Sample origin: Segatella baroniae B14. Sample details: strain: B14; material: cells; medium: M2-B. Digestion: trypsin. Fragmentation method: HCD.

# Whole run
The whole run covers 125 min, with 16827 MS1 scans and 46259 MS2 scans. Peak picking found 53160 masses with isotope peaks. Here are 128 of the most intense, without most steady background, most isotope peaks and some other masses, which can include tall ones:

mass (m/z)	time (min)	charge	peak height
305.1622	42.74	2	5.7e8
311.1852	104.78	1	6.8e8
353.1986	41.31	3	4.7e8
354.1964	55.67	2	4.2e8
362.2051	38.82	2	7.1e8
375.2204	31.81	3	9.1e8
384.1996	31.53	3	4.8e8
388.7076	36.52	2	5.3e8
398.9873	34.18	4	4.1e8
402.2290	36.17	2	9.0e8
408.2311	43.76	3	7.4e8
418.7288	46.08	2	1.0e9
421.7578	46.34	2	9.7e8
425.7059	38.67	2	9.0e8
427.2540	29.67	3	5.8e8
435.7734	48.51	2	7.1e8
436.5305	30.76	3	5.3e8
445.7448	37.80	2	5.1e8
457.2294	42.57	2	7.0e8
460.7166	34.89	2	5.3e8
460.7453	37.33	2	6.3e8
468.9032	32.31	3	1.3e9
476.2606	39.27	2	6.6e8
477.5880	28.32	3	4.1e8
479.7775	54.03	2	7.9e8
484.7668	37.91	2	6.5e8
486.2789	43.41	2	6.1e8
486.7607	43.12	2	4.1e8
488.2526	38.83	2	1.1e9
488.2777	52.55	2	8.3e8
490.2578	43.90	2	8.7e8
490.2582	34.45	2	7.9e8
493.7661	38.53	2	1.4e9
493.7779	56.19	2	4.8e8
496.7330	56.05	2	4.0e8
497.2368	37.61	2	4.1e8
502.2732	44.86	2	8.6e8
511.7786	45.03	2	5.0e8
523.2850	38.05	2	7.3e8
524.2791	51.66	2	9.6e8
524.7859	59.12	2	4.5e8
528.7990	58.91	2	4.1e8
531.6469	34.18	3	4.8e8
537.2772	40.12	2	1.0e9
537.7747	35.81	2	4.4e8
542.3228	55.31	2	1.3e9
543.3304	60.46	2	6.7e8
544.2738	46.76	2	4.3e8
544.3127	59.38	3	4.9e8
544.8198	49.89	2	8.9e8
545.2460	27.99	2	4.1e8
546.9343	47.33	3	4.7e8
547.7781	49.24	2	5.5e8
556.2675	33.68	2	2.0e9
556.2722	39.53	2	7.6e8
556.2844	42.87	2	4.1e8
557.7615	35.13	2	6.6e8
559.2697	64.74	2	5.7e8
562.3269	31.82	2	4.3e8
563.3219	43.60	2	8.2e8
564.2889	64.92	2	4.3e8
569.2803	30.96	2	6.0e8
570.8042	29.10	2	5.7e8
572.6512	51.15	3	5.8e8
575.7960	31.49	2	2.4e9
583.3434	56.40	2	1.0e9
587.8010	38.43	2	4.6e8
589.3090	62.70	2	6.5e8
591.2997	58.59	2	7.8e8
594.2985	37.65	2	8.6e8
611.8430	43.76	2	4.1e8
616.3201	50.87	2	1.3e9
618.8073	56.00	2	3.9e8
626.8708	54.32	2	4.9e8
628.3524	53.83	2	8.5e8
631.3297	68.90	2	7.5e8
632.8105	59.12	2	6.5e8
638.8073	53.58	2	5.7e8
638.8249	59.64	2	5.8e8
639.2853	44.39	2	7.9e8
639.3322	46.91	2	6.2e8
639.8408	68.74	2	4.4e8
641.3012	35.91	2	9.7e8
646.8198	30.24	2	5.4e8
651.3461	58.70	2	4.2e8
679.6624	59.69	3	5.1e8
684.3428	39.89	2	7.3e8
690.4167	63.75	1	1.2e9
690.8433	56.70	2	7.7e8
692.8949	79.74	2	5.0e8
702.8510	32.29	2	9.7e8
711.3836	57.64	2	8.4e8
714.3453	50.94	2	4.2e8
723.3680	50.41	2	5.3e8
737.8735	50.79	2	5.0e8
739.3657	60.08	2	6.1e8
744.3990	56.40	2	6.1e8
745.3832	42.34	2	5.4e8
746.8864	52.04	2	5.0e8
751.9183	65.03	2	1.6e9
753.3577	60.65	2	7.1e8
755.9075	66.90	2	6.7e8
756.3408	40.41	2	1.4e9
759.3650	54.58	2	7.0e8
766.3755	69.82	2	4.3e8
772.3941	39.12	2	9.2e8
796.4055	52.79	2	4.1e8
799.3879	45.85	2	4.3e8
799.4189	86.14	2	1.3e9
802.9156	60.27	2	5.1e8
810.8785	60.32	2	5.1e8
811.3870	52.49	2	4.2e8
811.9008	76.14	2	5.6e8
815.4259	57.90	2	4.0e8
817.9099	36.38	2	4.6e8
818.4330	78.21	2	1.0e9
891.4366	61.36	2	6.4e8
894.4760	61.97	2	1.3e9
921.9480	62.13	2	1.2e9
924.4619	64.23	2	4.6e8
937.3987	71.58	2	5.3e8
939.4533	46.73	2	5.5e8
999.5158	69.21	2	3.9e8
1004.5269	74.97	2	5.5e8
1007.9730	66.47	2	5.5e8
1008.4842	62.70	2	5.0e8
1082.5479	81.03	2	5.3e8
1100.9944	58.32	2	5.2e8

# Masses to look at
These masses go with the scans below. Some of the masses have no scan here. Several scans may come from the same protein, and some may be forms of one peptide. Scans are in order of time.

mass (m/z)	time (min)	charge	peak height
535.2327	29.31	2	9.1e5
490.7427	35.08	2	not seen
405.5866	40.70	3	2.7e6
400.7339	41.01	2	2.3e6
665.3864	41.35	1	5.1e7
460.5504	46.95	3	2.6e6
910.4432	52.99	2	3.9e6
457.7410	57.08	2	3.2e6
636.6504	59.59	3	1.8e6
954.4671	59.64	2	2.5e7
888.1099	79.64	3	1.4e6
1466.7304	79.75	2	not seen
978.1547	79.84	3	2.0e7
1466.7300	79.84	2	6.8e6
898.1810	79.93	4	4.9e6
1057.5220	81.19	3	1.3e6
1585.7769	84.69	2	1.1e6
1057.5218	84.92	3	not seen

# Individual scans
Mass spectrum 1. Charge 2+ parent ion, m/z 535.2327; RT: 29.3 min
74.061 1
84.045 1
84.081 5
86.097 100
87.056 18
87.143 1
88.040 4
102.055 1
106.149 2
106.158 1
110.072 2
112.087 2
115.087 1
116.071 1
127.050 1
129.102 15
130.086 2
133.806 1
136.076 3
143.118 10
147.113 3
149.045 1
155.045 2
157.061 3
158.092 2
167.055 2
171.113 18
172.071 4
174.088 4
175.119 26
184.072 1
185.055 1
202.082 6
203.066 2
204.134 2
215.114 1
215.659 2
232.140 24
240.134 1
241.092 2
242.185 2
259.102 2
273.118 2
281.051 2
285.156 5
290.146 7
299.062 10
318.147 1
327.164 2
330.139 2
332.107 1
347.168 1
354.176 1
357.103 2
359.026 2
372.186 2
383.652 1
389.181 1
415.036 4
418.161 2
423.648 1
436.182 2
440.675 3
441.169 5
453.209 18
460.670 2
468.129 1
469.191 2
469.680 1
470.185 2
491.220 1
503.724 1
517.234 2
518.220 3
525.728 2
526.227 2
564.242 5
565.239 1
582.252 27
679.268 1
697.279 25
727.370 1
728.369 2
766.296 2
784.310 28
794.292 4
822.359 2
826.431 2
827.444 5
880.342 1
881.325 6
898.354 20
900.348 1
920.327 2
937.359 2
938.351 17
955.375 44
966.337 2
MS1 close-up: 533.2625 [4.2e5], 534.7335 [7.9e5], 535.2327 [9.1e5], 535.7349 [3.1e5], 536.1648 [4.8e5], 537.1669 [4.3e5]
Assignments: 84.045 -> imm(E-H2O) | 86.097 -> imm(L/I) | 87.056 -> imm(N) | 88.040 -> imm(D) | 102.055 -> imm(E) | 112.087 -> imm(R-NH3) | 136.076 -> imm(Y) | 143.118 -> a2 | 158.092 -> y1-NH3 | 171.113 -> b2 | 172.071 -> int. GN | 174.088 -> int. NS-CO | 175.119 -> y1 | 184.072 -> int. NS-H2O | 185.055 -> int. SD-H2O | 202.082 -> int. NS | 203.066 -> int. SD | 241.092 -> int. GNS-H2O | 259.102 -> int. GNS | 273.118 -> y2-NH3 | 285.156 -> b3 | 290.146 -> y2 | 332.107 -> int. SDE | 354.176 -> b4-H2O | 372.186 -> b4 | 383.652 -> y6-H2O++ | 436.182 -> y3-NH3 | 440.675 -> y7-H2O++ | 441.169 -> y7-NH3++ | 453.209 -> y3 | 469.191 -> y8-H2O++ | 469.680 -> y8-NH3++ | 470.185 -> b5-NH3 | 525.728 -> prec-H2O++ | 526.227 -> prec-H2O++ isotope | 564.242 -> y4-H2O | 582.252 -> y4 | 679.268 -> y5-H2O | 697.279 -> y5 | 766.296 -> y6-H2O | 784.310 -> y6 | 880.342 -> y7-H2O | 881.325 -> y7-NH3 | 898.354 -> y7 | 937.359 -> y8-H2O | 938.351 -> y8-NH3 | 955.375 -> y8
Top hit: LGNSDEYDR picked at isotope +1
Confidence: 99%

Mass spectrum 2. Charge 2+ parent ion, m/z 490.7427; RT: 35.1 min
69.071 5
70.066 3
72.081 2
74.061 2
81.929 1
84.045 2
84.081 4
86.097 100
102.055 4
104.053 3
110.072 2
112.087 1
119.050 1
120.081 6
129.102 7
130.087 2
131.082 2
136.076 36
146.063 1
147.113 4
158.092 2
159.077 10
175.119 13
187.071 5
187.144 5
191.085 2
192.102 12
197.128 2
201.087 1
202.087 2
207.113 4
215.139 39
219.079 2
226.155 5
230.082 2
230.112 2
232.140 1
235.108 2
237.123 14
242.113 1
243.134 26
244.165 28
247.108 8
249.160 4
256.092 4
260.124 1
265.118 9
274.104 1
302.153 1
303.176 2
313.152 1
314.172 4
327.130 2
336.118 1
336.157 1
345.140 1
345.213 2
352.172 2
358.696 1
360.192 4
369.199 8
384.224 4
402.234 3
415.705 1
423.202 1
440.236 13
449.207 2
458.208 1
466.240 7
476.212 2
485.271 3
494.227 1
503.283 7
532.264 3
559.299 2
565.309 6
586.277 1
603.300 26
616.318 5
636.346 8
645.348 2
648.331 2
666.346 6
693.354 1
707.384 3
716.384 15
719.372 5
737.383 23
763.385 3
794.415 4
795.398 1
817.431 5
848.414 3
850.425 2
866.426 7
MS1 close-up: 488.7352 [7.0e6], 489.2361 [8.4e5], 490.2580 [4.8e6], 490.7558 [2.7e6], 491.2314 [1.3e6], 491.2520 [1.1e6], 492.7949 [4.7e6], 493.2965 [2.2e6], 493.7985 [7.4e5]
Assignments: 72.081 -> imm(V) | 112.087 -> imm(R-NH3) | 136.076 -> imm(Y) | 158.092 -> y1-NH3 | 159.077 -> a2 | 175.119 -> y1 | 187.071 -> b2 | 256.092 -> b3-H2O | 274.104 -> b3 | 303.176 -> y3 | 327.130 -> b4-H2O | 345.140 -> b4 | 466.240 -> y4 | 565.309 -> y5 | 636.346 -> y6 | 707.384 -> y7 | 794.415 -> y8
Top hit: DASAAVYGAR
Confidence: 99%
Another precursor seems to contribute: IEAYTGTPK (2+, m/z 490.26): 147.113 -> y1 | 243.134 -> b2 | 244.165 -> y2 | 314.172 -> b3 | 345.213 -> y3 | 402.234 -> y4 | 503.283 -> y5 | 666.346 -> y6 | 737.383 -> y7 | 866.426 -> y8

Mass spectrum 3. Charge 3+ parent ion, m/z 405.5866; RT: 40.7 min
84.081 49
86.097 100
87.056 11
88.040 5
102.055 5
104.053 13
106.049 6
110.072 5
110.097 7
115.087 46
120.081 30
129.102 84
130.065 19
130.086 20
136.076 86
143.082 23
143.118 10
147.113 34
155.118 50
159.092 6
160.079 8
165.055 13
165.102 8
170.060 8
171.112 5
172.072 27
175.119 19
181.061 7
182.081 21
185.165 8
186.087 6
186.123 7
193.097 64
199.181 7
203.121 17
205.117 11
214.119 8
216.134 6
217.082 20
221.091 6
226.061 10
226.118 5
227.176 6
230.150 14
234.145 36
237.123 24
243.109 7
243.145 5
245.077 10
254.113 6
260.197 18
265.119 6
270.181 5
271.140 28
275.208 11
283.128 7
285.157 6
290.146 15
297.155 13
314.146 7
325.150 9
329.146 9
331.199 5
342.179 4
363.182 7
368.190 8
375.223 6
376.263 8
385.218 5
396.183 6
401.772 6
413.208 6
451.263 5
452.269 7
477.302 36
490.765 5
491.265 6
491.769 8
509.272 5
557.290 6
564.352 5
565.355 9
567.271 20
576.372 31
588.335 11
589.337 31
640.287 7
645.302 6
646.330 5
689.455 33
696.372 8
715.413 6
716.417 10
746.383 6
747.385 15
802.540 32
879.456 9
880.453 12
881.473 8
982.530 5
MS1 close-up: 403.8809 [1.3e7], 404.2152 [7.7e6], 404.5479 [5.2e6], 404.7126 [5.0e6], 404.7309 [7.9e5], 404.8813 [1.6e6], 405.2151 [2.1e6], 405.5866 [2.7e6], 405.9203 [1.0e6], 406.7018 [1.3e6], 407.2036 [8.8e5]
Assignments: 84.081 -> imm(K-NH3) | 86.097 -> imm(L/I) | 87.056 -> imm(N) | 115.087 -> a2 | 129.102 -> y1-H2O | 130.086 -> y1-NH3 | 143.082 -> b2 | 147.113 -> y1 | 230.150 -> y4-H2O++ | 243.109 -> int. ANG | 270.181 -> int. GVI | 271.140 -> int. NGV | 275.208 -> y2 | 314.146 -> b4 | 331.199 -> int. TTK | 342.179 -> int. ANGV | 401.772 -> y7++ | 477.302 -> y4 | 509.272 -> b6-NH3 | 576.372 -> y5 | 689.455 -> y6 | 802.540 -> y7
Top hit: AANGVILVTTKK
Confidence: 99%

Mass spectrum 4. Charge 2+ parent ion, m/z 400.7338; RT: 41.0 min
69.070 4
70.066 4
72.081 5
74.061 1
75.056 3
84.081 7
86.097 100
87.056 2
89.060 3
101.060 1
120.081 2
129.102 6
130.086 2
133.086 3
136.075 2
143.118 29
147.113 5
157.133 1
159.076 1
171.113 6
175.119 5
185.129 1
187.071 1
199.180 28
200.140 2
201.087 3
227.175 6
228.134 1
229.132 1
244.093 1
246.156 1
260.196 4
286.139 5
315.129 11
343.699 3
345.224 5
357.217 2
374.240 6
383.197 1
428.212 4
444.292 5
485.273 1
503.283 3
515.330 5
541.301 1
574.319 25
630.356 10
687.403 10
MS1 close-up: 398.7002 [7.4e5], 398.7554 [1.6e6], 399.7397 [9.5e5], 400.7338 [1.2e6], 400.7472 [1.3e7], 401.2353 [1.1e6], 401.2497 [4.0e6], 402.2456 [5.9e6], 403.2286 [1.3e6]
Assignments: 72.081 -> imm(V) | 86.097 -> imm(L/I) | 143.118 -> a2 | 159.076 -> int. DA-CO | 171.113 -> b2 | 175.119 -> y1 | 187.071 -> int. DA | 229.132 -> y2-NH3 | 246.156 -> y2 | 286.139 -> b3 | 345.224 -> y3 | 444.292 -> y4 | 515.330 -> y5 | 630.356 -> y6
Top hit: GIDAVVAR
Confidence: 99%
Another precursor seems to contribute: ILAENLK (2+, m/z 400.75): 147.113 -> y1 | 227.175 -> b2 | 260.196 -> y2 | 374.240 -> y3 | 503.283 -> y4 | 541.301 -> b5 | 574.319 -> y5 | 687.403 -> y6

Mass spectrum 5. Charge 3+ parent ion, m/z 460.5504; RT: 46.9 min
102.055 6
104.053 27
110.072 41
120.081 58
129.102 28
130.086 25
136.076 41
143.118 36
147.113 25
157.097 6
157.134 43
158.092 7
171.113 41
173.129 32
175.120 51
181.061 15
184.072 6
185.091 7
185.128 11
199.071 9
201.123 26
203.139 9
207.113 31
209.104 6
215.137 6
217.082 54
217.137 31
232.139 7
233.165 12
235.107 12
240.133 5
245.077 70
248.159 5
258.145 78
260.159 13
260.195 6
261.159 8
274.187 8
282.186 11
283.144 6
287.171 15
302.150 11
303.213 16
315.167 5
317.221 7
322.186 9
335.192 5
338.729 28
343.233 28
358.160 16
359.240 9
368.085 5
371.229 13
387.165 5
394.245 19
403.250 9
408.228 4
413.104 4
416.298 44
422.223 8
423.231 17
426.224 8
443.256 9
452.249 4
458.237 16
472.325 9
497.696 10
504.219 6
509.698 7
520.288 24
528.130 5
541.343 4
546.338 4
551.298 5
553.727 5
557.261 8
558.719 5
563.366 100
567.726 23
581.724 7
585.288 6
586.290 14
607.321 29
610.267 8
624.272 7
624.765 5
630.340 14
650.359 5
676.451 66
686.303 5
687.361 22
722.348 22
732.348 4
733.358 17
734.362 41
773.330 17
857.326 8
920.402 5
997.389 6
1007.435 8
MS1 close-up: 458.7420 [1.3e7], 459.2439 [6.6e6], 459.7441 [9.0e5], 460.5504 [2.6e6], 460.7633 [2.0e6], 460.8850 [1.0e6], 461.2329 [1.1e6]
Assignments: 102.055 -> imm(E) | 104.053 -> imm(M) | 110.072 -> imm(H) | 120.081 -> imm(F) | 158.092 -> y1-NH3 | 175.120 -> y1 | 185.091 -> b2-H2O | 387.165 -> y6++ | 426.224 -> y3 | 504.219 -> y8++ | 557.261 -> y4 | 607.321 -> b6 | 686.303 -> y5 | 773.330 -> y6 | 920.402 -> y7 | 1007.435 -> y8
Top hit: TTGLSFSEMHNR
Confidence: 99%

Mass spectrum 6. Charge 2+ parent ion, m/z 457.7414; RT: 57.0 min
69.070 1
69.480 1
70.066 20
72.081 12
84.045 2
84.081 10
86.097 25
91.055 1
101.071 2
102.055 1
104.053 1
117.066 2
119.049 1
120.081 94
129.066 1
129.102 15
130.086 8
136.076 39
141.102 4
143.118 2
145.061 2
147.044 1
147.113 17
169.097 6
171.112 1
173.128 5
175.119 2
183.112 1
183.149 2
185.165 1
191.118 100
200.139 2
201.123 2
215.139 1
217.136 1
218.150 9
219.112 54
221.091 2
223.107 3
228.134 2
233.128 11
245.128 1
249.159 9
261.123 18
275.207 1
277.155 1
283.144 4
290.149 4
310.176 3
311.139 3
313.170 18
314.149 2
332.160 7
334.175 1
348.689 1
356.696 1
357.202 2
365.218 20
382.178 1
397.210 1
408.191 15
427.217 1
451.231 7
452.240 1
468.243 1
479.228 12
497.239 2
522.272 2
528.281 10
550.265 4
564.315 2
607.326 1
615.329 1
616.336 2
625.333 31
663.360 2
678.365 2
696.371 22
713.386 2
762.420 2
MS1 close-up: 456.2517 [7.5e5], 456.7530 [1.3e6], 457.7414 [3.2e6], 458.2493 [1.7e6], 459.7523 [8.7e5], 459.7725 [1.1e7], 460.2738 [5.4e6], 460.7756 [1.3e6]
Assignments: 70.066 -> imm(P) | 84.081 -> imm(K-NH3) | 120.081 -> imm(F) | 129.102 -> y1-H2O | 130.086 -> y1-NH3 | 136.076 -> imm(Y) | 141.102 -> int. AP-CO | 147.113 -> y1 | 169.097 -> int. AP | 191.118 -> a2 | 200.139 -> y2-H2O | 201.123 -> y2-NH3 | 218.150 -> y2 | 219.112 -> b2 | 233.128 -> int. PY-CO | 261.123 -> int. PY | 283.144 -> int. YF-CO | 290.149 -> b3 | 311.139 -> int. YF | 313.170 -> y5++ | 332.160 -> int. APY | 348.689 -> y6++ | 365.218 -> y3 | 382.178 -> int. YFA | 408.191 -> int. PYF | 479.228 -> int. FAPY | 522.272 -> a5 | 528.281 -> y4 | 550.265 -> b5 | 625.333 -> y5 | 696.371 -> y6
Top hit: AFAPYFAK
Confidence: 99%

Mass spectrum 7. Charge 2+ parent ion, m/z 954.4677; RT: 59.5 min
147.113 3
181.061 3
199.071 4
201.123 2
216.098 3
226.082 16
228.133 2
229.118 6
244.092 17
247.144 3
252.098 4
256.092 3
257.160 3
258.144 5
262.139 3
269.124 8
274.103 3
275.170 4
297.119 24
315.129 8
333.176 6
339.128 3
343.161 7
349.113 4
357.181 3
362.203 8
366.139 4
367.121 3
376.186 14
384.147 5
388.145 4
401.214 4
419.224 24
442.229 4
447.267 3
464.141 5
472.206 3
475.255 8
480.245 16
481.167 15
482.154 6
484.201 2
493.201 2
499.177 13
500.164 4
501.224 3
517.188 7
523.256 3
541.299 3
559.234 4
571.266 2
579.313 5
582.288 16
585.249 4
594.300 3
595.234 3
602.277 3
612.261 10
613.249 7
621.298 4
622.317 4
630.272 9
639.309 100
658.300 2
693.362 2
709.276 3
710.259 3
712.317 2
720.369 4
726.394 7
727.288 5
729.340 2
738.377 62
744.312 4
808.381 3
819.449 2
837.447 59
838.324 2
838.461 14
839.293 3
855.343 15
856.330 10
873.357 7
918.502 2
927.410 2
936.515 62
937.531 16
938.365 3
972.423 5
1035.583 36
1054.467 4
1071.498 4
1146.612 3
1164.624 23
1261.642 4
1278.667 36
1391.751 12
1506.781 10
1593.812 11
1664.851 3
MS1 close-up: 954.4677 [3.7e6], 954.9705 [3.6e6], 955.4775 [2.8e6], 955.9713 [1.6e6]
Assignments: 147.113 -> y1 | 201.123 -> int. DL-CO | 216.098 -> a2 | 226.082 -> b2-H2O | 228.133 -> int. LN | 229.118 -> int. DL | 244.092 -> b2 | 256.092 -> int. ASD-H2O | 257.160 -> y2-H2O | 258.144 -> y2-NH3 | 274.103 -> int. ASD | 275.170 -> y2 | 297.119 -> b3-H2O | 315.129 -> b3 | 343.161 -> int. DLN | 362.203 -> y3 | 384.147 -> b4-H2O | 388.145 -> int. NASD | 401.214 -> y4-H2O | 419.224 -> y4 | 442.229 -> int. NEVV | 472.206 -> int. DLNE | 499.177 -> b5-H2O | 500.164 -> b5-NH3 | 517.188 -> b5 | 582.288 -> y5 | 602.277 -> a6 | 612.261 -> b6-H2O | 613.249 -> b6-NH3 | 621.298 -> y6-H2O | 630.272 -> b6 | 639.309 -> y6 | 720.369 -> y7-H2O | 727.288 -> b7-NH3 | 738.377 -> y7 | 744.312 -> b7 | 837.447 -> y8 | 855.343 -> b8-H2O | 856.330 -> b8-NH3 | 873.357 -> b8 | 918.502 -> y9-H2O | 936.515 -> y9 | 972.423 -> b9 | 1035.583 -> y10 | 1054.467 -> b10-NH3 | 1071.498 -> b10 | 1146.612 -> y11-H2O | 1164.624 -> y11 | 1261.642 -> y12-NH3 | 1278.667 -> y12 | 1391.751 -> y13 | 1506.781 -> y14 | 1593.812 -> y15 | 1664.851 -> y16
Top hit: ENASDLNEVVVVGYGSQK
Confidence: 99%

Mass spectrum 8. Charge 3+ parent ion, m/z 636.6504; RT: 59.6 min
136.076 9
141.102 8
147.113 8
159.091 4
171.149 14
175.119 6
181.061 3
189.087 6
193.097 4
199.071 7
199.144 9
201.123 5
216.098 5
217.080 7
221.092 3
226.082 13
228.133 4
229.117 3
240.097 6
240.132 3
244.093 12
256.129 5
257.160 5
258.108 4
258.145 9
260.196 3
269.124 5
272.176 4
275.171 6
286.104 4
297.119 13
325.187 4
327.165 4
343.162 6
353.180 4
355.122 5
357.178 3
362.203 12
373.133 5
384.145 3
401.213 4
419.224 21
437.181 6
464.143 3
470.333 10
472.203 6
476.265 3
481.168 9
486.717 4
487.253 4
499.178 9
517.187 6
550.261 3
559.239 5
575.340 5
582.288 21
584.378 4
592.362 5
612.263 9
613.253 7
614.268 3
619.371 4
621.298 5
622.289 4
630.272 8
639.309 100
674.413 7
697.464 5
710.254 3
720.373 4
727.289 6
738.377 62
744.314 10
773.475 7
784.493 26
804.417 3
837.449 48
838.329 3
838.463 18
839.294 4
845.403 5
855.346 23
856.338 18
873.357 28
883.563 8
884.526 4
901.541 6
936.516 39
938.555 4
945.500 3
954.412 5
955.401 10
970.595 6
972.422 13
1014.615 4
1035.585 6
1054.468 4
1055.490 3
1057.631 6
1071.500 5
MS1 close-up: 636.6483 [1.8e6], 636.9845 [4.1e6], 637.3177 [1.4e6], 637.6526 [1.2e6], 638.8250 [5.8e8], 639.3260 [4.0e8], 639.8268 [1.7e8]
The same neutral mass as scan 7, at another charge and at about the same time. Shared peaks include scan 7's y3, y4, y5, y6, y7, y8, y9 and y10.
Assignments: 136.076 -> imm(Y) | 147.113 -> y1 | 171.149 -> int. VV-CO | 193.097 -> int. GY-CO | 199.144 -> int. VV | 201.123 -> int. DL-CO | 216.098 -> a2 | 221.092 -> int. GY | 226.082 -> b2-H2O | 228.133 -> int. LN | 229.117 -> int. DL | 244.093 -> b2 | 257.160 -> y2-H2O | 258.145 -> y2-NH3 | 275.171 -> y2 | 297.119 -> b3-H2O | 343.162 -> int. DLN | 357.178 -> int. LNE | 362.203 -> y3 | 401.213 -> y4-H2O | 419.224 -> y4 | 472.203 -> int. DLNE | 499.178 -> b5-H2O | 517.187 -> b5 | 582.288 -> y5 | 612.263 -> b6-H2O | 621.298 -> y6-H2O | 622.289 -> y6-NH3 | 630.272 -> b6 | 639.309 -> y6 | 720.373 -> y7-H2O | 727.289 -> b7-NH3 | 738.377 -> y7 | 744.314 -> b7 | 837.449 -> y8 | 855.346 -> b8-H2O | 856.338 -> b8-NH3 | 873.357 -> b8 | 936.516 -> y9 | 954.412 -> b9-H2O | 955.401 -> b9-NH3 | 972.422 -> b9 | 1035.585 -> y10 | 1054.468 -> b10-NH3 | 1071.500 -> b10
Top hit: ENASDLNEVVVVGYGSQK
Confidence: 99%

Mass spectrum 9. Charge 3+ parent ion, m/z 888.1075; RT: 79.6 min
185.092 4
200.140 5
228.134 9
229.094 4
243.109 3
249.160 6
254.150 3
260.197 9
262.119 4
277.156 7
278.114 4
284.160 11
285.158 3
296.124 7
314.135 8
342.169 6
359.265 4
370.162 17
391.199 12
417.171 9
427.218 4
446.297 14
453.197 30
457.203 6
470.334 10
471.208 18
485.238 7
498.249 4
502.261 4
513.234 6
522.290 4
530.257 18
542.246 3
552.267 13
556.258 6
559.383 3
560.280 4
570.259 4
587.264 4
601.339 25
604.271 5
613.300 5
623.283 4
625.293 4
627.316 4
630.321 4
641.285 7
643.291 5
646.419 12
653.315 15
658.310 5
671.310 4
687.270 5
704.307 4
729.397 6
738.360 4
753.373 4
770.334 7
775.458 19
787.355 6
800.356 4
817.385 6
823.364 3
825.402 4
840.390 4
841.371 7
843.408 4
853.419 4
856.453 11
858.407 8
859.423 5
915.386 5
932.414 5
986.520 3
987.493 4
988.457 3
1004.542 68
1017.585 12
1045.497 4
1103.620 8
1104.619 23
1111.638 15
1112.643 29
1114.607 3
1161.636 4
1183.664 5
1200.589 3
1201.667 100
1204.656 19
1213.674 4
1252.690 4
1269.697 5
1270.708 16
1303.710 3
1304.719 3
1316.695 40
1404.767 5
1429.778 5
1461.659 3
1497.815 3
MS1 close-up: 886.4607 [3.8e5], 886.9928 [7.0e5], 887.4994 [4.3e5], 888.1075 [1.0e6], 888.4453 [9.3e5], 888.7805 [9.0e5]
Assignments: 260.197 -> y2 | 285.158 -> int. NLG | 296.124 -> int. PSE-H2O | 314.135 -> int. PSE | 359.265 -> y3 | 417.171 -> b4 | 427.218 -> int. PSEI | 446.297 -> y4 | 457.203 -> int. NNLD | 502.261 -> a5 | 513.234 -> b5-NH3 | 530.257 -> b5 | 556.258 -> int. PSEIE | 559.383 -> y5 | 570.259 -> b6-NH3 | 601.339 -> y11++ | 630.321 -> a7 | 641.285 -> b7-NH3 | 643.291 -> int. PSEIES | 646.419 -> y6 | 658.310 -> b7 | 770.334 -> b8-NH3 | 775.458 -> y7 | 787.355 -> b8 | 840.390 -> b9-H2O | 841.371 -> b9-NH3 | 858.407 -> b9 | 1017.585 -> y9 | 1104.619 -> y10 | 1183.664 -> y11-H2O | 1201.667 -> y11 | 1316.695 -> y12 | 1429.778 -> y13 | 1461.659 -> b14
Top hit: SSQNLGAEAFNNLDPSEIESISVLK
Confidence: 99%

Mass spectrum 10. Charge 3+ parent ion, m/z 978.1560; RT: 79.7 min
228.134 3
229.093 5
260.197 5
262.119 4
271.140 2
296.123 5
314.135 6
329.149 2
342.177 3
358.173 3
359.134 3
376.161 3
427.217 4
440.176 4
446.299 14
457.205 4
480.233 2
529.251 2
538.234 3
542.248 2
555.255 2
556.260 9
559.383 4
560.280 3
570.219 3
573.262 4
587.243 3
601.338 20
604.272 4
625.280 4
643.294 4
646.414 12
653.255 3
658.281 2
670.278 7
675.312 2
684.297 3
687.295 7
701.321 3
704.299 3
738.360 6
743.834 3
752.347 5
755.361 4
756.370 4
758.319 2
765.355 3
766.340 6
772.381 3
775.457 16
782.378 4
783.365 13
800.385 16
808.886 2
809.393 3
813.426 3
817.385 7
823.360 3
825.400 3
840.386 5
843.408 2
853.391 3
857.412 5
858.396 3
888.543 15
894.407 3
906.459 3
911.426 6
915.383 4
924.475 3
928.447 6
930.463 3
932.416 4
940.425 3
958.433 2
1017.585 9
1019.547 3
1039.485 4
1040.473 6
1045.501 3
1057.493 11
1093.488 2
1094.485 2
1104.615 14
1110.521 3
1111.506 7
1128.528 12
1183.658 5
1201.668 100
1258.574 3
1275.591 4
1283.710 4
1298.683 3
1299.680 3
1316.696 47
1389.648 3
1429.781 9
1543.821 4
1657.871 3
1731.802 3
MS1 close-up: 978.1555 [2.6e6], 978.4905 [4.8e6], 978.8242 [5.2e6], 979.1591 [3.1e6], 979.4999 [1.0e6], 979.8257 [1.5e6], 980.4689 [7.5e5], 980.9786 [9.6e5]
Compared with scan 9, the neutral mass is about 270.15 Da heavier. Recurring here: that scan's y6, y7, y9, y10, y11, y11++, y12 and y13. Moved by the same mass: that scan's b5 to 800.385 (b8 here), b7 to 928.447 (b10 here), b8 to 1057.493 (b11 here), b9 to 1128.528 (b12 here), b14 to 1731.802 (b17 here).
Assignments: 228.134 -> int. NL | 229.093 -> int. NN | 260.197 -> y2 | 262.119 -> int. FN | 271.140 -> b3 | 296.123 -> int. PSE-H2O | 314.135 -> int. PSE | 342.177 -> int. NNL | 358.173 -> b4 | 376.161 -> int. FNN | 427.217 -> int. PSEI | 446.299 -> y4 | 457.205 -> int. NNLD | 555.255 -> b6-H2O | 556.260 -> int. PSEIE | 559.383 -> y5 | 573.262 -> b6 | 601.338 -> y11++ | 643.294 -> int. PSEIES | 646.414 -> y6 | 670.278 -> b7-NH3 | 775.457 -> y7 | 782.378 -> b8-H2O | 783.365 -> b8-NH3 | 800.385 -> b8 | 840.386 -> b9-NH3 | 857.412 -> b9 | 888.543 -> y8 | 911.426 -> b10-NH3 | 928.447 -> b10 | 1017.585 -> y9 | 1039.485 -> b11-H2O | 1040.473 -> b11-NH3 | 1057.493 -> b11 | 1104.615 -> y10 | 1110.521 -> b12-H2O | 1111.506 -> b12-NH3 | 1128.528 -> b12 | 1183.658 -> y11-H2O | 1201.668 -> y11 | 1258.574 -> b13-NH3 | 1275.591 -> b13 | 1298.683 -> y12-H2O | 1299.680 -> y12-NH3 | 1316.696 -> y12 | 1389.648 -> b14 | 1429.781 -> y13 | 1543.821 -> y14 | 1657.871 -> y15 | 1731.802 -> b17
Top hit: VGNSSQNLGAEAFNNLDPSEIESISVLK
Confidence: 99%

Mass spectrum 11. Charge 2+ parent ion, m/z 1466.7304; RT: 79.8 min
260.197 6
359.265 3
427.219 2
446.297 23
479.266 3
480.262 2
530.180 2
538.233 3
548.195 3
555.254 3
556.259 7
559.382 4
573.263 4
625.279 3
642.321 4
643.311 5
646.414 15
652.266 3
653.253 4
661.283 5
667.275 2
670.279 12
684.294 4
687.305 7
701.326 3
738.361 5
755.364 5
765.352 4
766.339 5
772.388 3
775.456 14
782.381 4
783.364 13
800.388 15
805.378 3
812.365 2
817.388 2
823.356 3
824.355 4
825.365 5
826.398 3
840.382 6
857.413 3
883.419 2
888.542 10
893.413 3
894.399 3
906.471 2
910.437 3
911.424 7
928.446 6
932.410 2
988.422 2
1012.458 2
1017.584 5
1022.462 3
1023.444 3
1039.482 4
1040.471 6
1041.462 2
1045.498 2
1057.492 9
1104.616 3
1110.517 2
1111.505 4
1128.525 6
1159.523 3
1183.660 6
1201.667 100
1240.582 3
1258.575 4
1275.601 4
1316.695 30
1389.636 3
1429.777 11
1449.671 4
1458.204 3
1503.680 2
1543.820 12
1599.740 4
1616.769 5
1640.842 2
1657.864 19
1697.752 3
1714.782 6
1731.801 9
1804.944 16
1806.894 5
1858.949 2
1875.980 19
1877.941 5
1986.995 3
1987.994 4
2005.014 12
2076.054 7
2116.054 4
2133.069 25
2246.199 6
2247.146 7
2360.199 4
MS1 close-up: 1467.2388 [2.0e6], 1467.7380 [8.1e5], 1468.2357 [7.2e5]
The same neutral mass as scan 10, at another charge and at about the same time. The peaks in common include scan 10's y8, y9, y10, y11, y12, y13, y14 and y15.
Assignments: 260.197 -> y2 | 359.265 -> y3 | 427.219 -> int. PSEI | 446.297 -> y4 | 555.254 -> b6-H2O | 556.259 -> int. PSEIE | 559.382 -> y5 | 573.263 -> b6 | 646.414 -> y6 | 670.279 -> b7-NH3 | 687.305 -> b7 | 775.456 -> y7 | 782.381 -> b8-H2O | 783.364 -> b8-NH3 | 800.388 -> b8 | 840.382 -> b9-NH3 | 857.413 -> b9 | 888.542 -> y8 | 910.437 -> b10-H2O | 911.424 -> b10-NH3 | 928.446 -> b10 | 1017.584 -> y9 | 1039.482 -> b11-H2O | 1040.471 -> b11-NH3 | 1057.492 -> b11 | 1104.616 -> y10 | 1110.517 -> b12-H2O | 1111.505 -> b12-NH3 | 1128.525 -> b12 | 1183.660 -> y11-H2O | 1201.667 -> y11 | 1258.575 -> b13-NH3 | 1275.601 -> b13 | 1316.695 -> y12 | 1389.636 -> b14 | 1429.777 -> y13 | 1503.680 -> b15 | 1543.820 -> y14 | 1599.740 -> b16-NH3 | 1616.769 -> b16 | 1640.842 -> y15-NH3 | 1657.864 -> y15 | 1714.782 -> b17-NH3 | 1731.801 -> b17 | 1804.944 -> y16 | 1858.949 -> y17-NH3 | 1875.980 -> y17 | 1986.995 -> y18-H2O | 1987.994 -> y18-NH3 | 2005.014 -> y18 | 2076.054 -> y19 | 2116.054 -> y20-NH3 | 2133.069 -> y20 | 2360.199 -> y22
Top hit: VGNSSQNLGAEAFNNLDPSEIESISVLK
Confidence: 98%

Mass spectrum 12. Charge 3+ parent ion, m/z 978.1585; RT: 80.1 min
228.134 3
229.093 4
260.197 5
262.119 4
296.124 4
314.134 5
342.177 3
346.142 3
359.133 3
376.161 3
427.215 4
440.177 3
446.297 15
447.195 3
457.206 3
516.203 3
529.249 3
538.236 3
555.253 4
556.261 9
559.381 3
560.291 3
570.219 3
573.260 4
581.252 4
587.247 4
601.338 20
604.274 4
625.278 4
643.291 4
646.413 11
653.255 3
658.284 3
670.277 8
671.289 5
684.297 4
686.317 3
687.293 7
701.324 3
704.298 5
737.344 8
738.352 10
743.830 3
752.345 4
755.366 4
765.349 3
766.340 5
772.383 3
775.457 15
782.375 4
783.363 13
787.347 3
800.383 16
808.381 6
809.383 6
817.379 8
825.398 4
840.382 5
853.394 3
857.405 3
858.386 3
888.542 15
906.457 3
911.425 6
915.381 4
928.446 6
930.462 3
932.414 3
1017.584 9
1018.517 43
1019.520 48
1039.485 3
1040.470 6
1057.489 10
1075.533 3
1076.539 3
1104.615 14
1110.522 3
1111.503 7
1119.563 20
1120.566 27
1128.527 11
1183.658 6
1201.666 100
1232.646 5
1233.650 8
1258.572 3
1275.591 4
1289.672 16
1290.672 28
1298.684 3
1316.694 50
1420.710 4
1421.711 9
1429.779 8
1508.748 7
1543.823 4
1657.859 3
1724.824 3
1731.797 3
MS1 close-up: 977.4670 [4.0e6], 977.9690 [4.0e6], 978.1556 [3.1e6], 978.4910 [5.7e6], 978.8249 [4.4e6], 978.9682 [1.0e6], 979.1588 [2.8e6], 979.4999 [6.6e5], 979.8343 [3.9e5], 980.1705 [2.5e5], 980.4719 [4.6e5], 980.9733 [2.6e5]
The same neutral mass as scan 11, in a different charge state and at about the same time. Shared peaks include that scan's y8, y9, y10, y11, y12, y13, y14 and y15.
Assignments: 228.134 -> int. NL | 229.093 -> int. NN | 260.197 -> y2 | 262.119 -> int. FN | 296.124 -> int. PSE-H2O | 314.134 -> int. PSE | 342.177 -> int. NNL | 376.161 -> int. FNN | 427.215 -> int. PSEI | 446.297 -> y4 | 457.206 -> int. NNLD | 555.253 -> b6-H2O | 556.261 -> int. PSEIE | 559.381 -> y5 | 573.260 -> b6 | 601.338 -> y11++ | 643.291 -> int. PSEIES | 646.413 -> y6 | 670.277 -> b7-NH3 | 775.457 -> y7 | 782.375 -> b8-H2O | 783.363 -> b8-NH3 | 800.383 -> b8 | 840.382 -> b9-NH3 | 857.405 -> b9 | 888.542 -> y8 | 911.425 -> b10-NH3 | 928.446 -> b10 | 1017.584 -> y9 | 1039.485 -> b11-H2O | 1040.470 -> b11-NH3 | 1057.489 -> b11 | 1104.615 -> y10 | 1110.522 -> b12-H2O | 1111.503 -> b12-NH3 | 1128.527 -> b12 | 1183.658 -> y11-H2O | 1201.666 -> y11 | 1258.572 -> b13-NH3 | 1275.591 -> b13 | 1298.684 -> y12-H2O | 1316.694 -> y12 | 1429.779 -> y13 | 1543.823 -> y14 | 1657.859 -> y15 | 1731.797 -> b17
Top hit: VGNSSQNLGAEAFNNLDPSEIESISVLK
Confidence: 99%
Another precursor seems to contribute: VMDTSMGLTPLAGVMMGSR (2+, m/z 977.47): 346.142 -> b3 | 581.252 -> y5 | 737.344 -> y7 | 808.381 -> y8 | 1018.517 -> y10 | 1119.563 -> y11 | 1232.646 -> y12 | 1289.672 -> y13 | 1420.710 -> y14

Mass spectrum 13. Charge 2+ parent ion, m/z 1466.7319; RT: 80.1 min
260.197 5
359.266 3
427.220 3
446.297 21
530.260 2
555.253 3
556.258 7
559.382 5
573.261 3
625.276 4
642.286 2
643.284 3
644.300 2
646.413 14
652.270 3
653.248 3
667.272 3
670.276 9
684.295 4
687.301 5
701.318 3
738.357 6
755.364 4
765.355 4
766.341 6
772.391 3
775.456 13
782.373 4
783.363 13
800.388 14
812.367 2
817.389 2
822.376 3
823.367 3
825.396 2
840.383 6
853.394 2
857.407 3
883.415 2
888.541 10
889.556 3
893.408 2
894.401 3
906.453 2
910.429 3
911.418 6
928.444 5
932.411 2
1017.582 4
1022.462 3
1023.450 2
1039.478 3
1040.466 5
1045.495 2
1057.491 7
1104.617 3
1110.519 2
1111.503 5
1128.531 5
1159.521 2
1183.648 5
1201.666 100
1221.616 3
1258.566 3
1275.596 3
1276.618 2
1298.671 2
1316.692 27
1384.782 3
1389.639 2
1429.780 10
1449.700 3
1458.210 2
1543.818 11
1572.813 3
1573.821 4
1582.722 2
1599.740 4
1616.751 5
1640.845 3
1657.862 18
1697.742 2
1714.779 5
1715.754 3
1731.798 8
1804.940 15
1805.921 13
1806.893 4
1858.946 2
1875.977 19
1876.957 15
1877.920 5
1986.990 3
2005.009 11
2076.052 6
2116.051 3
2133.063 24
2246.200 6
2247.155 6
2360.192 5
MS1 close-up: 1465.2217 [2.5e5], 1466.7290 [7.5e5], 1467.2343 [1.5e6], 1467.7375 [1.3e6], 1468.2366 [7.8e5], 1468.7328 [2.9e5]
Same precursor as scan 11 and at about the same time. Recurring here: that scan's y14, y15, y16, y17, y18, y19, y20 and y22.
Assignments: 260.197 -> y2 | 359.266 -> y3 | 427.220 -> int. PSEI | 446.297 -> y4 | 555.253 -> b6-H2O | 556.258 -> int. PSEIE | 559.382 -> y5 | 573.261 -> b6 | 646.413 -> y6 | 670.276 -> b7-NH3 | 687.301 -> b7 | 772.391 -> a8 | 775.456 -> y7 | 782.373 -> b8-H2O | 783.363 -> b8-NH3 | 800.388 -> b8 | 840.383 -> b9-NH3 | 857.407 -> b9 | 888.541 -> y8 | 910.429 -> b10-H2O | 911.418 -> b10-NH3 | 928.444 -> b10 | 1017.582 -> y9 | 1039.478 -> b11-H2O | 1040.466 -> b11-NH3 | 1057.491 -> b11 | 1104.617 -> y10 | 1110.519 -> b12-H2O | 1111.503 -> b12-NH3 | 1128.531 -> b12 | 1183.648 -> y11-H2O | 1201.666 -> y11 | 1258.566 -> b13-NH3 | 1275.596 -> b13 | 1298.671 -> y12-H2O | 1316.692 -> y12 | 1389.639 -> b14 | 1429.780 -> y13 | 1458.210 -> prec-NH3++ | 1543.818 -> y14 | 1599.740 -> b16-NH3 | 1616.751 -> b16 | 1640.845 -> y15-NH3 | 1657.862 -> y15 | 1714.779 -> b17-NH3 | 1731.798 -> b17 | 1804.940 -> y16 | 1858.946 -> y17-NH3 | 1875.977 -> y17 | 1986.990 -> y18-H2O | 2005.009 -> y18 | 2076.052 -> y19 | 2116.051 -> y20-NH3 | 2133.063 -> y20 | 2360.192 -> y22
Top hit: VGNSSQNLGAEAFNNLDPSEIESISVLK
Confidence: 98%

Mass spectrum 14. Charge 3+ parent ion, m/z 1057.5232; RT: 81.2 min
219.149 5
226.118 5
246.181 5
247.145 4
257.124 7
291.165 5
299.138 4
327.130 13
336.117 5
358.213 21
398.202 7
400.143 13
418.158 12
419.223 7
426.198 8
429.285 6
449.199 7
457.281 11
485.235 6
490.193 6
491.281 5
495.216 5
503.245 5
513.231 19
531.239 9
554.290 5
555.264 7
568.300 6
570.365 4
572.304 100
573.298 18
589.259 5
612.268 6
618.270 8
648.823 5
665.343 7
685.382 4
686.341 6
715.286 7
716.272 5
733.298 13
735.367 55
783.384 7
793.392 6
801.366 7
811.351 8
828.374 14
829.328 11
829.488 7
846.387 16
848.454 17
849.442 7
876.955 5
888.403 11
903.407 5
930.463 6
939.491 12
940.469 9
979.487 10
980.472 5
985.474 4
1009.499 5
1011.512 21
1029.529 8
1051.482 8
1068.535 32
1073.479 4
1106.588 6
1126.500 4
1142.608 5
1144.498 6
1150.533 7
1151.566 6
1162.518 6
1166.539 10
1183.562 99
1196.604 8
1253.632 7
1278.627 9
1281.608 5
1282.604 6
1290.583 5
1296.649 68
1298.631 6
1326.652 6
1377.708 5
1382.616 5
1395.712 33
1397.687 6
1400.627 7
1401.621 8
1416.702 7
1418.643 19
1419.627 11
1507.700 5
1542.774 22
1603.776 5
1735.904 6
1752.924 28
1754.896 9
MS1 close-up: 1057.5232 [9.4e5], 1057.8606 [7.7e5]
Assignments: 219.149 -> int. FV-CO | 226.118 -> int. QP | 246.181 -> y2 | 247.145 -> int. FV | 257.124 -> int. QQ | 327.130 -> int. PND | 336.117 -> int. DGY | 358.213 -> int. PLF | 400.143 -> b4-H2O | 418.158 -> b4 | 426.198 -> int. PNDV | 457.281 -> int. PLFV | 490.193 -> int. YPND | 503.245 -> a5 | 513.231 -> b5-H2O | 531.239 -> b5 | 554.290 -> y5-H2O | 570.365 -> int. PLFVI | 572.304 -> y5 | 618.270 -> b6 | 648.823 -> y11++ | 715.286 -> b7-H2O | 716.272 -> b7-NH3 | 733.298 -> b7 | 735.367 -> y6 | 828.374 -> b8-H2O | 846.387 -> b8 | 848.454 -> y7 | 876.955 -> y15++ | 903.407 -> b9 | 1011.512 -> y8 | 1068.535 -> y9 | 1073.479 -> b11-H2O | 1144.498 -> b12-H2O | 1162.518 -> b12 | 1166.539 -> y10-NH3 | 1183.562 -> y10 | 1278.627 -> y11-H2O | 1290.583 -> b13 | 1296.649 -> y11 | 1377.708 -> y12-H2O | 1395.712 -> y12 | 1400.627 -> b14-H2O | 1401.621 -> b14-NH3 | 1418.643 -> b14 | 1542.774 -> y13 | 1735.904 -> y15-NH3 | 1752.924 -> y15
Top hit: DTNSLSDIGSTAQQPLFVIDGYIYPNDVK
Confidence: 99%

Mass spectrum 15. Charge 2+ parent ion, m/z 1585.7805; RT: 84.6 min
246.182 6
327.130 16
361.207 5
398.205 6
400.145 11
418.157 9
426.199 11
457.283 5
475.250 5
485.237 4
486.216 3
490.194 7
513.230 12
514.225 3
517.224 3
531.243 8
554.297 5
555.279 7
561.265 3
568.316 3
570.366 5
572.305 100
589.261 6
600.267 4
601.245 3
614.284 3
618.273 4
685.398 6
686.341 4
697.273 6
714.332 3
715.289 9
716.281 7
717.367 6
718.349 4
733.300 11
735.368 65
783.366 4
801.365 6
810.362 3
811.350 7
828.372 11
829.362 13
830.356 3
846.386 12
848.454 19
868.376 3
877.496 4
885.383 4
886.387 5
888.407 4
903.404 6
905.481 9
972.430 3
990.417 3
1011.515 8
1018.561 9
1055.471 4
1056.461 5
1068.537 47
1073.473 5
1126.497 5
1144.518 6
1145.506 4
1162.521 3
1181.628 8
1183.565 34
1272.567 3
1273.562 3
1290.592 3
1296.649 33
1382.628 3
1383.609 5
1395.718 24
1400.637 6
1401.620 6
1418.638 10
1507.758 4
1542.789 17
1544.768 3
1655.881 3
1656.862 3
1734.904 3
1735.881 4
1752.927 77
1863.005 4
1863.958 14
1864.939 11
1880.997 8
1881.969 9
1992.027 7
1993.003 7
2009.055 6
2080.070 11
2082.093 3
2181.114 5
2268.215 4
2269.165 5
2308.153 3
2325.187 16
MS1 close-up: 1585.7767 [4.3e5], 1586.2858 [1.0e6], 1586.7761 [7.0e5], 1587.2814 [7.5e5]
The same neutral mass as scan 14, at another charge, but 3 min later. The peaks in common include scan 14's y7, y8, y9, y10, y11, y12, y13 and y15.
Assignments: 246.182 -> y2 | 327.130 -> int. PND | 361.207 -> y3 | 400.145 -> b4-H2O | 418.157 -> b4 | 426.199 -> int. PNDV | 457.283 -> int. PLFV | 475.250 -> y4 | 490.194 -> int. YPND | 513.230 -> b5-H2O | 531.243 -> b5 | 554.297 -> y5-H2O | 555.279 -> y5-NH3 | 570.366 -> int. PLFVI | 572.305 -> y5 | 600.267 -> b6-H2O | 601.245 -> b6-NH3 | 618.273 -> b6 | 715.289 -> b7-H2O | 716.281 -> b7-NH3 | 717.367 -> y6-H2O | 718.349 -> y6-NH3 | 733.300 -> b7 | 735.368 -> y6 | 828.372 -> b8-H2O | 829.362 -> b8-NH3 | 846.386 -> b8 | 848.454 -> y7 | 886.387 -> b9-NH3 | 903.404 -> b9 | 972.430 -> b10-H2O | 1011.515 -> y8 | 1068.537 -> y9 | 1073.473 -> b11-H2O | 1144.518 -> b12-H2O | 1145.506 -> b12-NH3 | 1162.521 -> b12 | 1183.565 -> y10 | 1272.567 -> b13-H2O | 1273.562 -> b13-NH3 | 1290.592 -> b13 | 1296.649 -> y11 | 1395.718 -> y12 | 1400.637 -> b14-H2O | 1401.620 -> b14-NH3 | 1418.638 -> b14 | 1542.789 -> y13 | 1655.881 -> y14 | 1734.904 -> y15-H2O | 1735.881 -> y15-NH3 | 1752.927 -> y15 | 1863.958 -> y16-NH3 | 1880.997 -> y16 | 1992.027 -> y17-NH3 | 2009.055 -> y17 | 2080.070 -> y18 | 2181.114 -> y19 | 2308.153 -> y21-NH3 | 2325.187 -> y21
Top hit: DTNSLSDIGSTAQQPLFVIDGYIYPNDVK
Confidence: 99%

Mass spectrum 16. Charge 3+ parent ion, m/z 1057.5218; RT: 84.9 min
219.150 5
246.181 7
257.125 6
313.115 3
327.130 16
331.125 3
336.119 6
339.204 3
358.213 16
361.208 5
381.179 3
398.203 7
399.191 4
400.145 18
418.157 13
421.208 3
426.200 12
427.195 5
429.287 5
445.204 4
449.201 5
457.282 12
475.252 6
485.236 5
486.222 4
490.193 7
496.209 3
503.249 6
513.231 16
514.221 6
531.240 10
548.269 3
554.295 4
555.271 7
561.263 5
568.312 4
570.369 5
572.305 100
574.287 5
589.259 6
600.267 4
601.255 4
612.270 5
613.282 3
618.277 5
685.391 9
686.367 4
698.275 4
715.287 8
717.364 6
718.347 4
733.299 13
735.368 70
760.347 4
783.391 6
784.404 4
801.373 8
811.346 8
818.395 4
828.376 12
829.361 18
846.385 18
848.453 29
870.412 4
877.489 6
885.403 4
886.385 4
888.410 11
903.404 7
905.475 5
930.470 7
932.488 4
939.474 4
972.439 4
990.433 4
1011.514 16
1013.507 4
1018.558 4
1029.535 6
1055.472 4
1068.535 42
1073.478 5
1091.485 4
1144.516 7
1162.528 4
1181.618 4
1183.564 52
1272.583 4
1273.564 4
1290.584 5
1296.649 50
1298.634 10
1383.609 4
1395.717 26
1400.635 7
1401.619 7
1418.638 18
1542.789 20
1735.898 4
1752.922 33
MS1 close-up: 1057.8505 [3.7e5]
The same neutral mass as scan 15, in a different charge state and at about the same time. The peaks in common include scan 15's y7, y8, y9, y10, y11, y12, y13 and y15.
Assignments: 246.181 -> y2 | 257.125 -> int. QQ | 313.115 -> b3-H2O | 327.130 -> int. PND | 331.125 -> b3 | 336.119 -> int. DGY | 339.204 -> int. QPL | 358.213 -> int. PLF | 361.208 -> y3 | 400.145 -> b4-H2O | 418.157 -> b4 | 426.200 -> int. PNDV | 449.201 -> int. IDGY | 457.282 -> int. PLFV | 475.252 -> y4 | 490.193 -> int. YPND | 503.249 -> a5 | 513.231 -> b5-H2O | 531.240 -> b5 | 554.295 -> y5-H2O | 570.369 -> int. PLFVI | 572.305 -> y5 | 600.267 -> b6-H2O | 618.277 -> b6 | 685.391 -> int. PLFVID | 715.287 -> b7-H2O | 717.364 -> y6-H2O | 718.347 -> y6-NH3 | 733.299 -> b7 | 735.368 -> y6 | 818.395 -> a8 | 828.376 -> b8-H2O | 829.361 -> b8-NH3 | 846.385 -> b8 | 848.453 -> y7 | 885.403 -> b9-H2O | 886.385 -> b9-NH3 | 903.404 -> b9 | 932.488 -> y16-NH3++ | 990.433 -> b10 | 1011.514 -> y8 | 1068.535 -> y9 | 1073.478 -> b11-H2O | 1091.485 -> b11 | 1144.516 -> b12-H2O | 1162.528 -> b12 | 1183.564 -> y10 | 1272.583 -> b13-H2O | 1273.564 -> b13-NH3 | 1290.584 -> b13 | 1296.649 -> y11 | 1395.717 -> y12 | 1400.635 -> b14-H2O | 1401.619 -> b14-NH3 | 1418.638 -> b14 | 1542.789 -> y13 | 1735.898 -> y15-NH3 | 1752.922 -> y15
Top hit: DTNSLSDIGSTAQQPLFVIDGYIYPNDVK
Confidence: 99%

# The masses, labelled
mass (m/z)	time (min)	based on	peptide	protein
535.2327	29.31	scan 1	LGNSDEYDR picked at isotope +1	Uncharacterized protein (D8DXL3)
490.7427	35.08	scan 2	DASAAVYGAR	TonB-dependent receptor, plug (D8DW13)
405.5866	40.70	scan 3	AANGVILVTTKK	TonB-dependent receptor, plug (D8DW13)
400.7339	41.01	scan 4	GIDAVVAR	Uncharacterized protein (D8DXL3)
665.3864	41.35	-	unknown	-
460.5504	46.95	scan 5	TTGLSFSEMHNR	Uncharacterized protein (D8DXL3)
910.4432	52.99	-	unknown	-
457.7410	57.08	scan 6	AFAPYFAK	Uncharacterized protein (D8DXL3)
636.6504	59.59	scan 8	ENASDLNEVVVVGYGSQK	TonB-dependent receptor, plug (D8DW13)
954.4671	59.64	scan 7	ENASDLNEVVVVGYGSQK	TonB-dependent receptor, plug (D8DW13)
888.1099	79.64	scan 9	SSQNLGAEAFNNLDPSEIESISVLK	TonB-dependent receptor, plug (D8DW13)
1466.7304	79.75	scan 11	VGNSSQNLGAEAFNNLDPSEIESISVLK	TonB-dependent receptor, plug (D8DW13)
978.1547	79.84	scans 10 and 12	VGNSSQNLGAEAFNNLDPSEIESISVLK	TonB-dependent receptor, plug (D8DW13)
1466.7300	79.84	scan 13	VGNSSQNLGAEAFNNLDPSEIESISVLK	TonB-dependent receptor, plug (D8DW13)
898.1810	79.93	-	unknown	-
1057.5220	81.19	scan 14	DTNSLSDIGSTAQQPLFVIDGYIYPNDVK	TonB-dependent receptor, plug (D8DW13)
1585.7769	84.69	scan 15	DTNSLSDIGSTAQQPLFVIDGYIYPNDVK	TonB-dependent receptor, plug (D8DW13)
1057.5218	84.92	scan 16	DTNSLSDIGSTAQQPLFVIDGYIYPNDVK	TonB-dependent receptor, plug (D8DW13)

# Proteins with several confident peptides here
- Scans 1, 4, 5 and 6: 4 peptides of Uncharacterized protein (PBR_0046, D8DXL3, Segatella baroniae). These scans cover residues 42-61 and 119-135 of its 137 residues.
- Scans 2, 3, 7, 8, 9, 10, 11, 12, 13, 14, 15 and 16: 6 peptides of TonB-dependent receptor, plug (PBR_1734, D8DW13, Segatella baroniae). These scans cover residues 10-27 and 81-159 of its 1019 residues.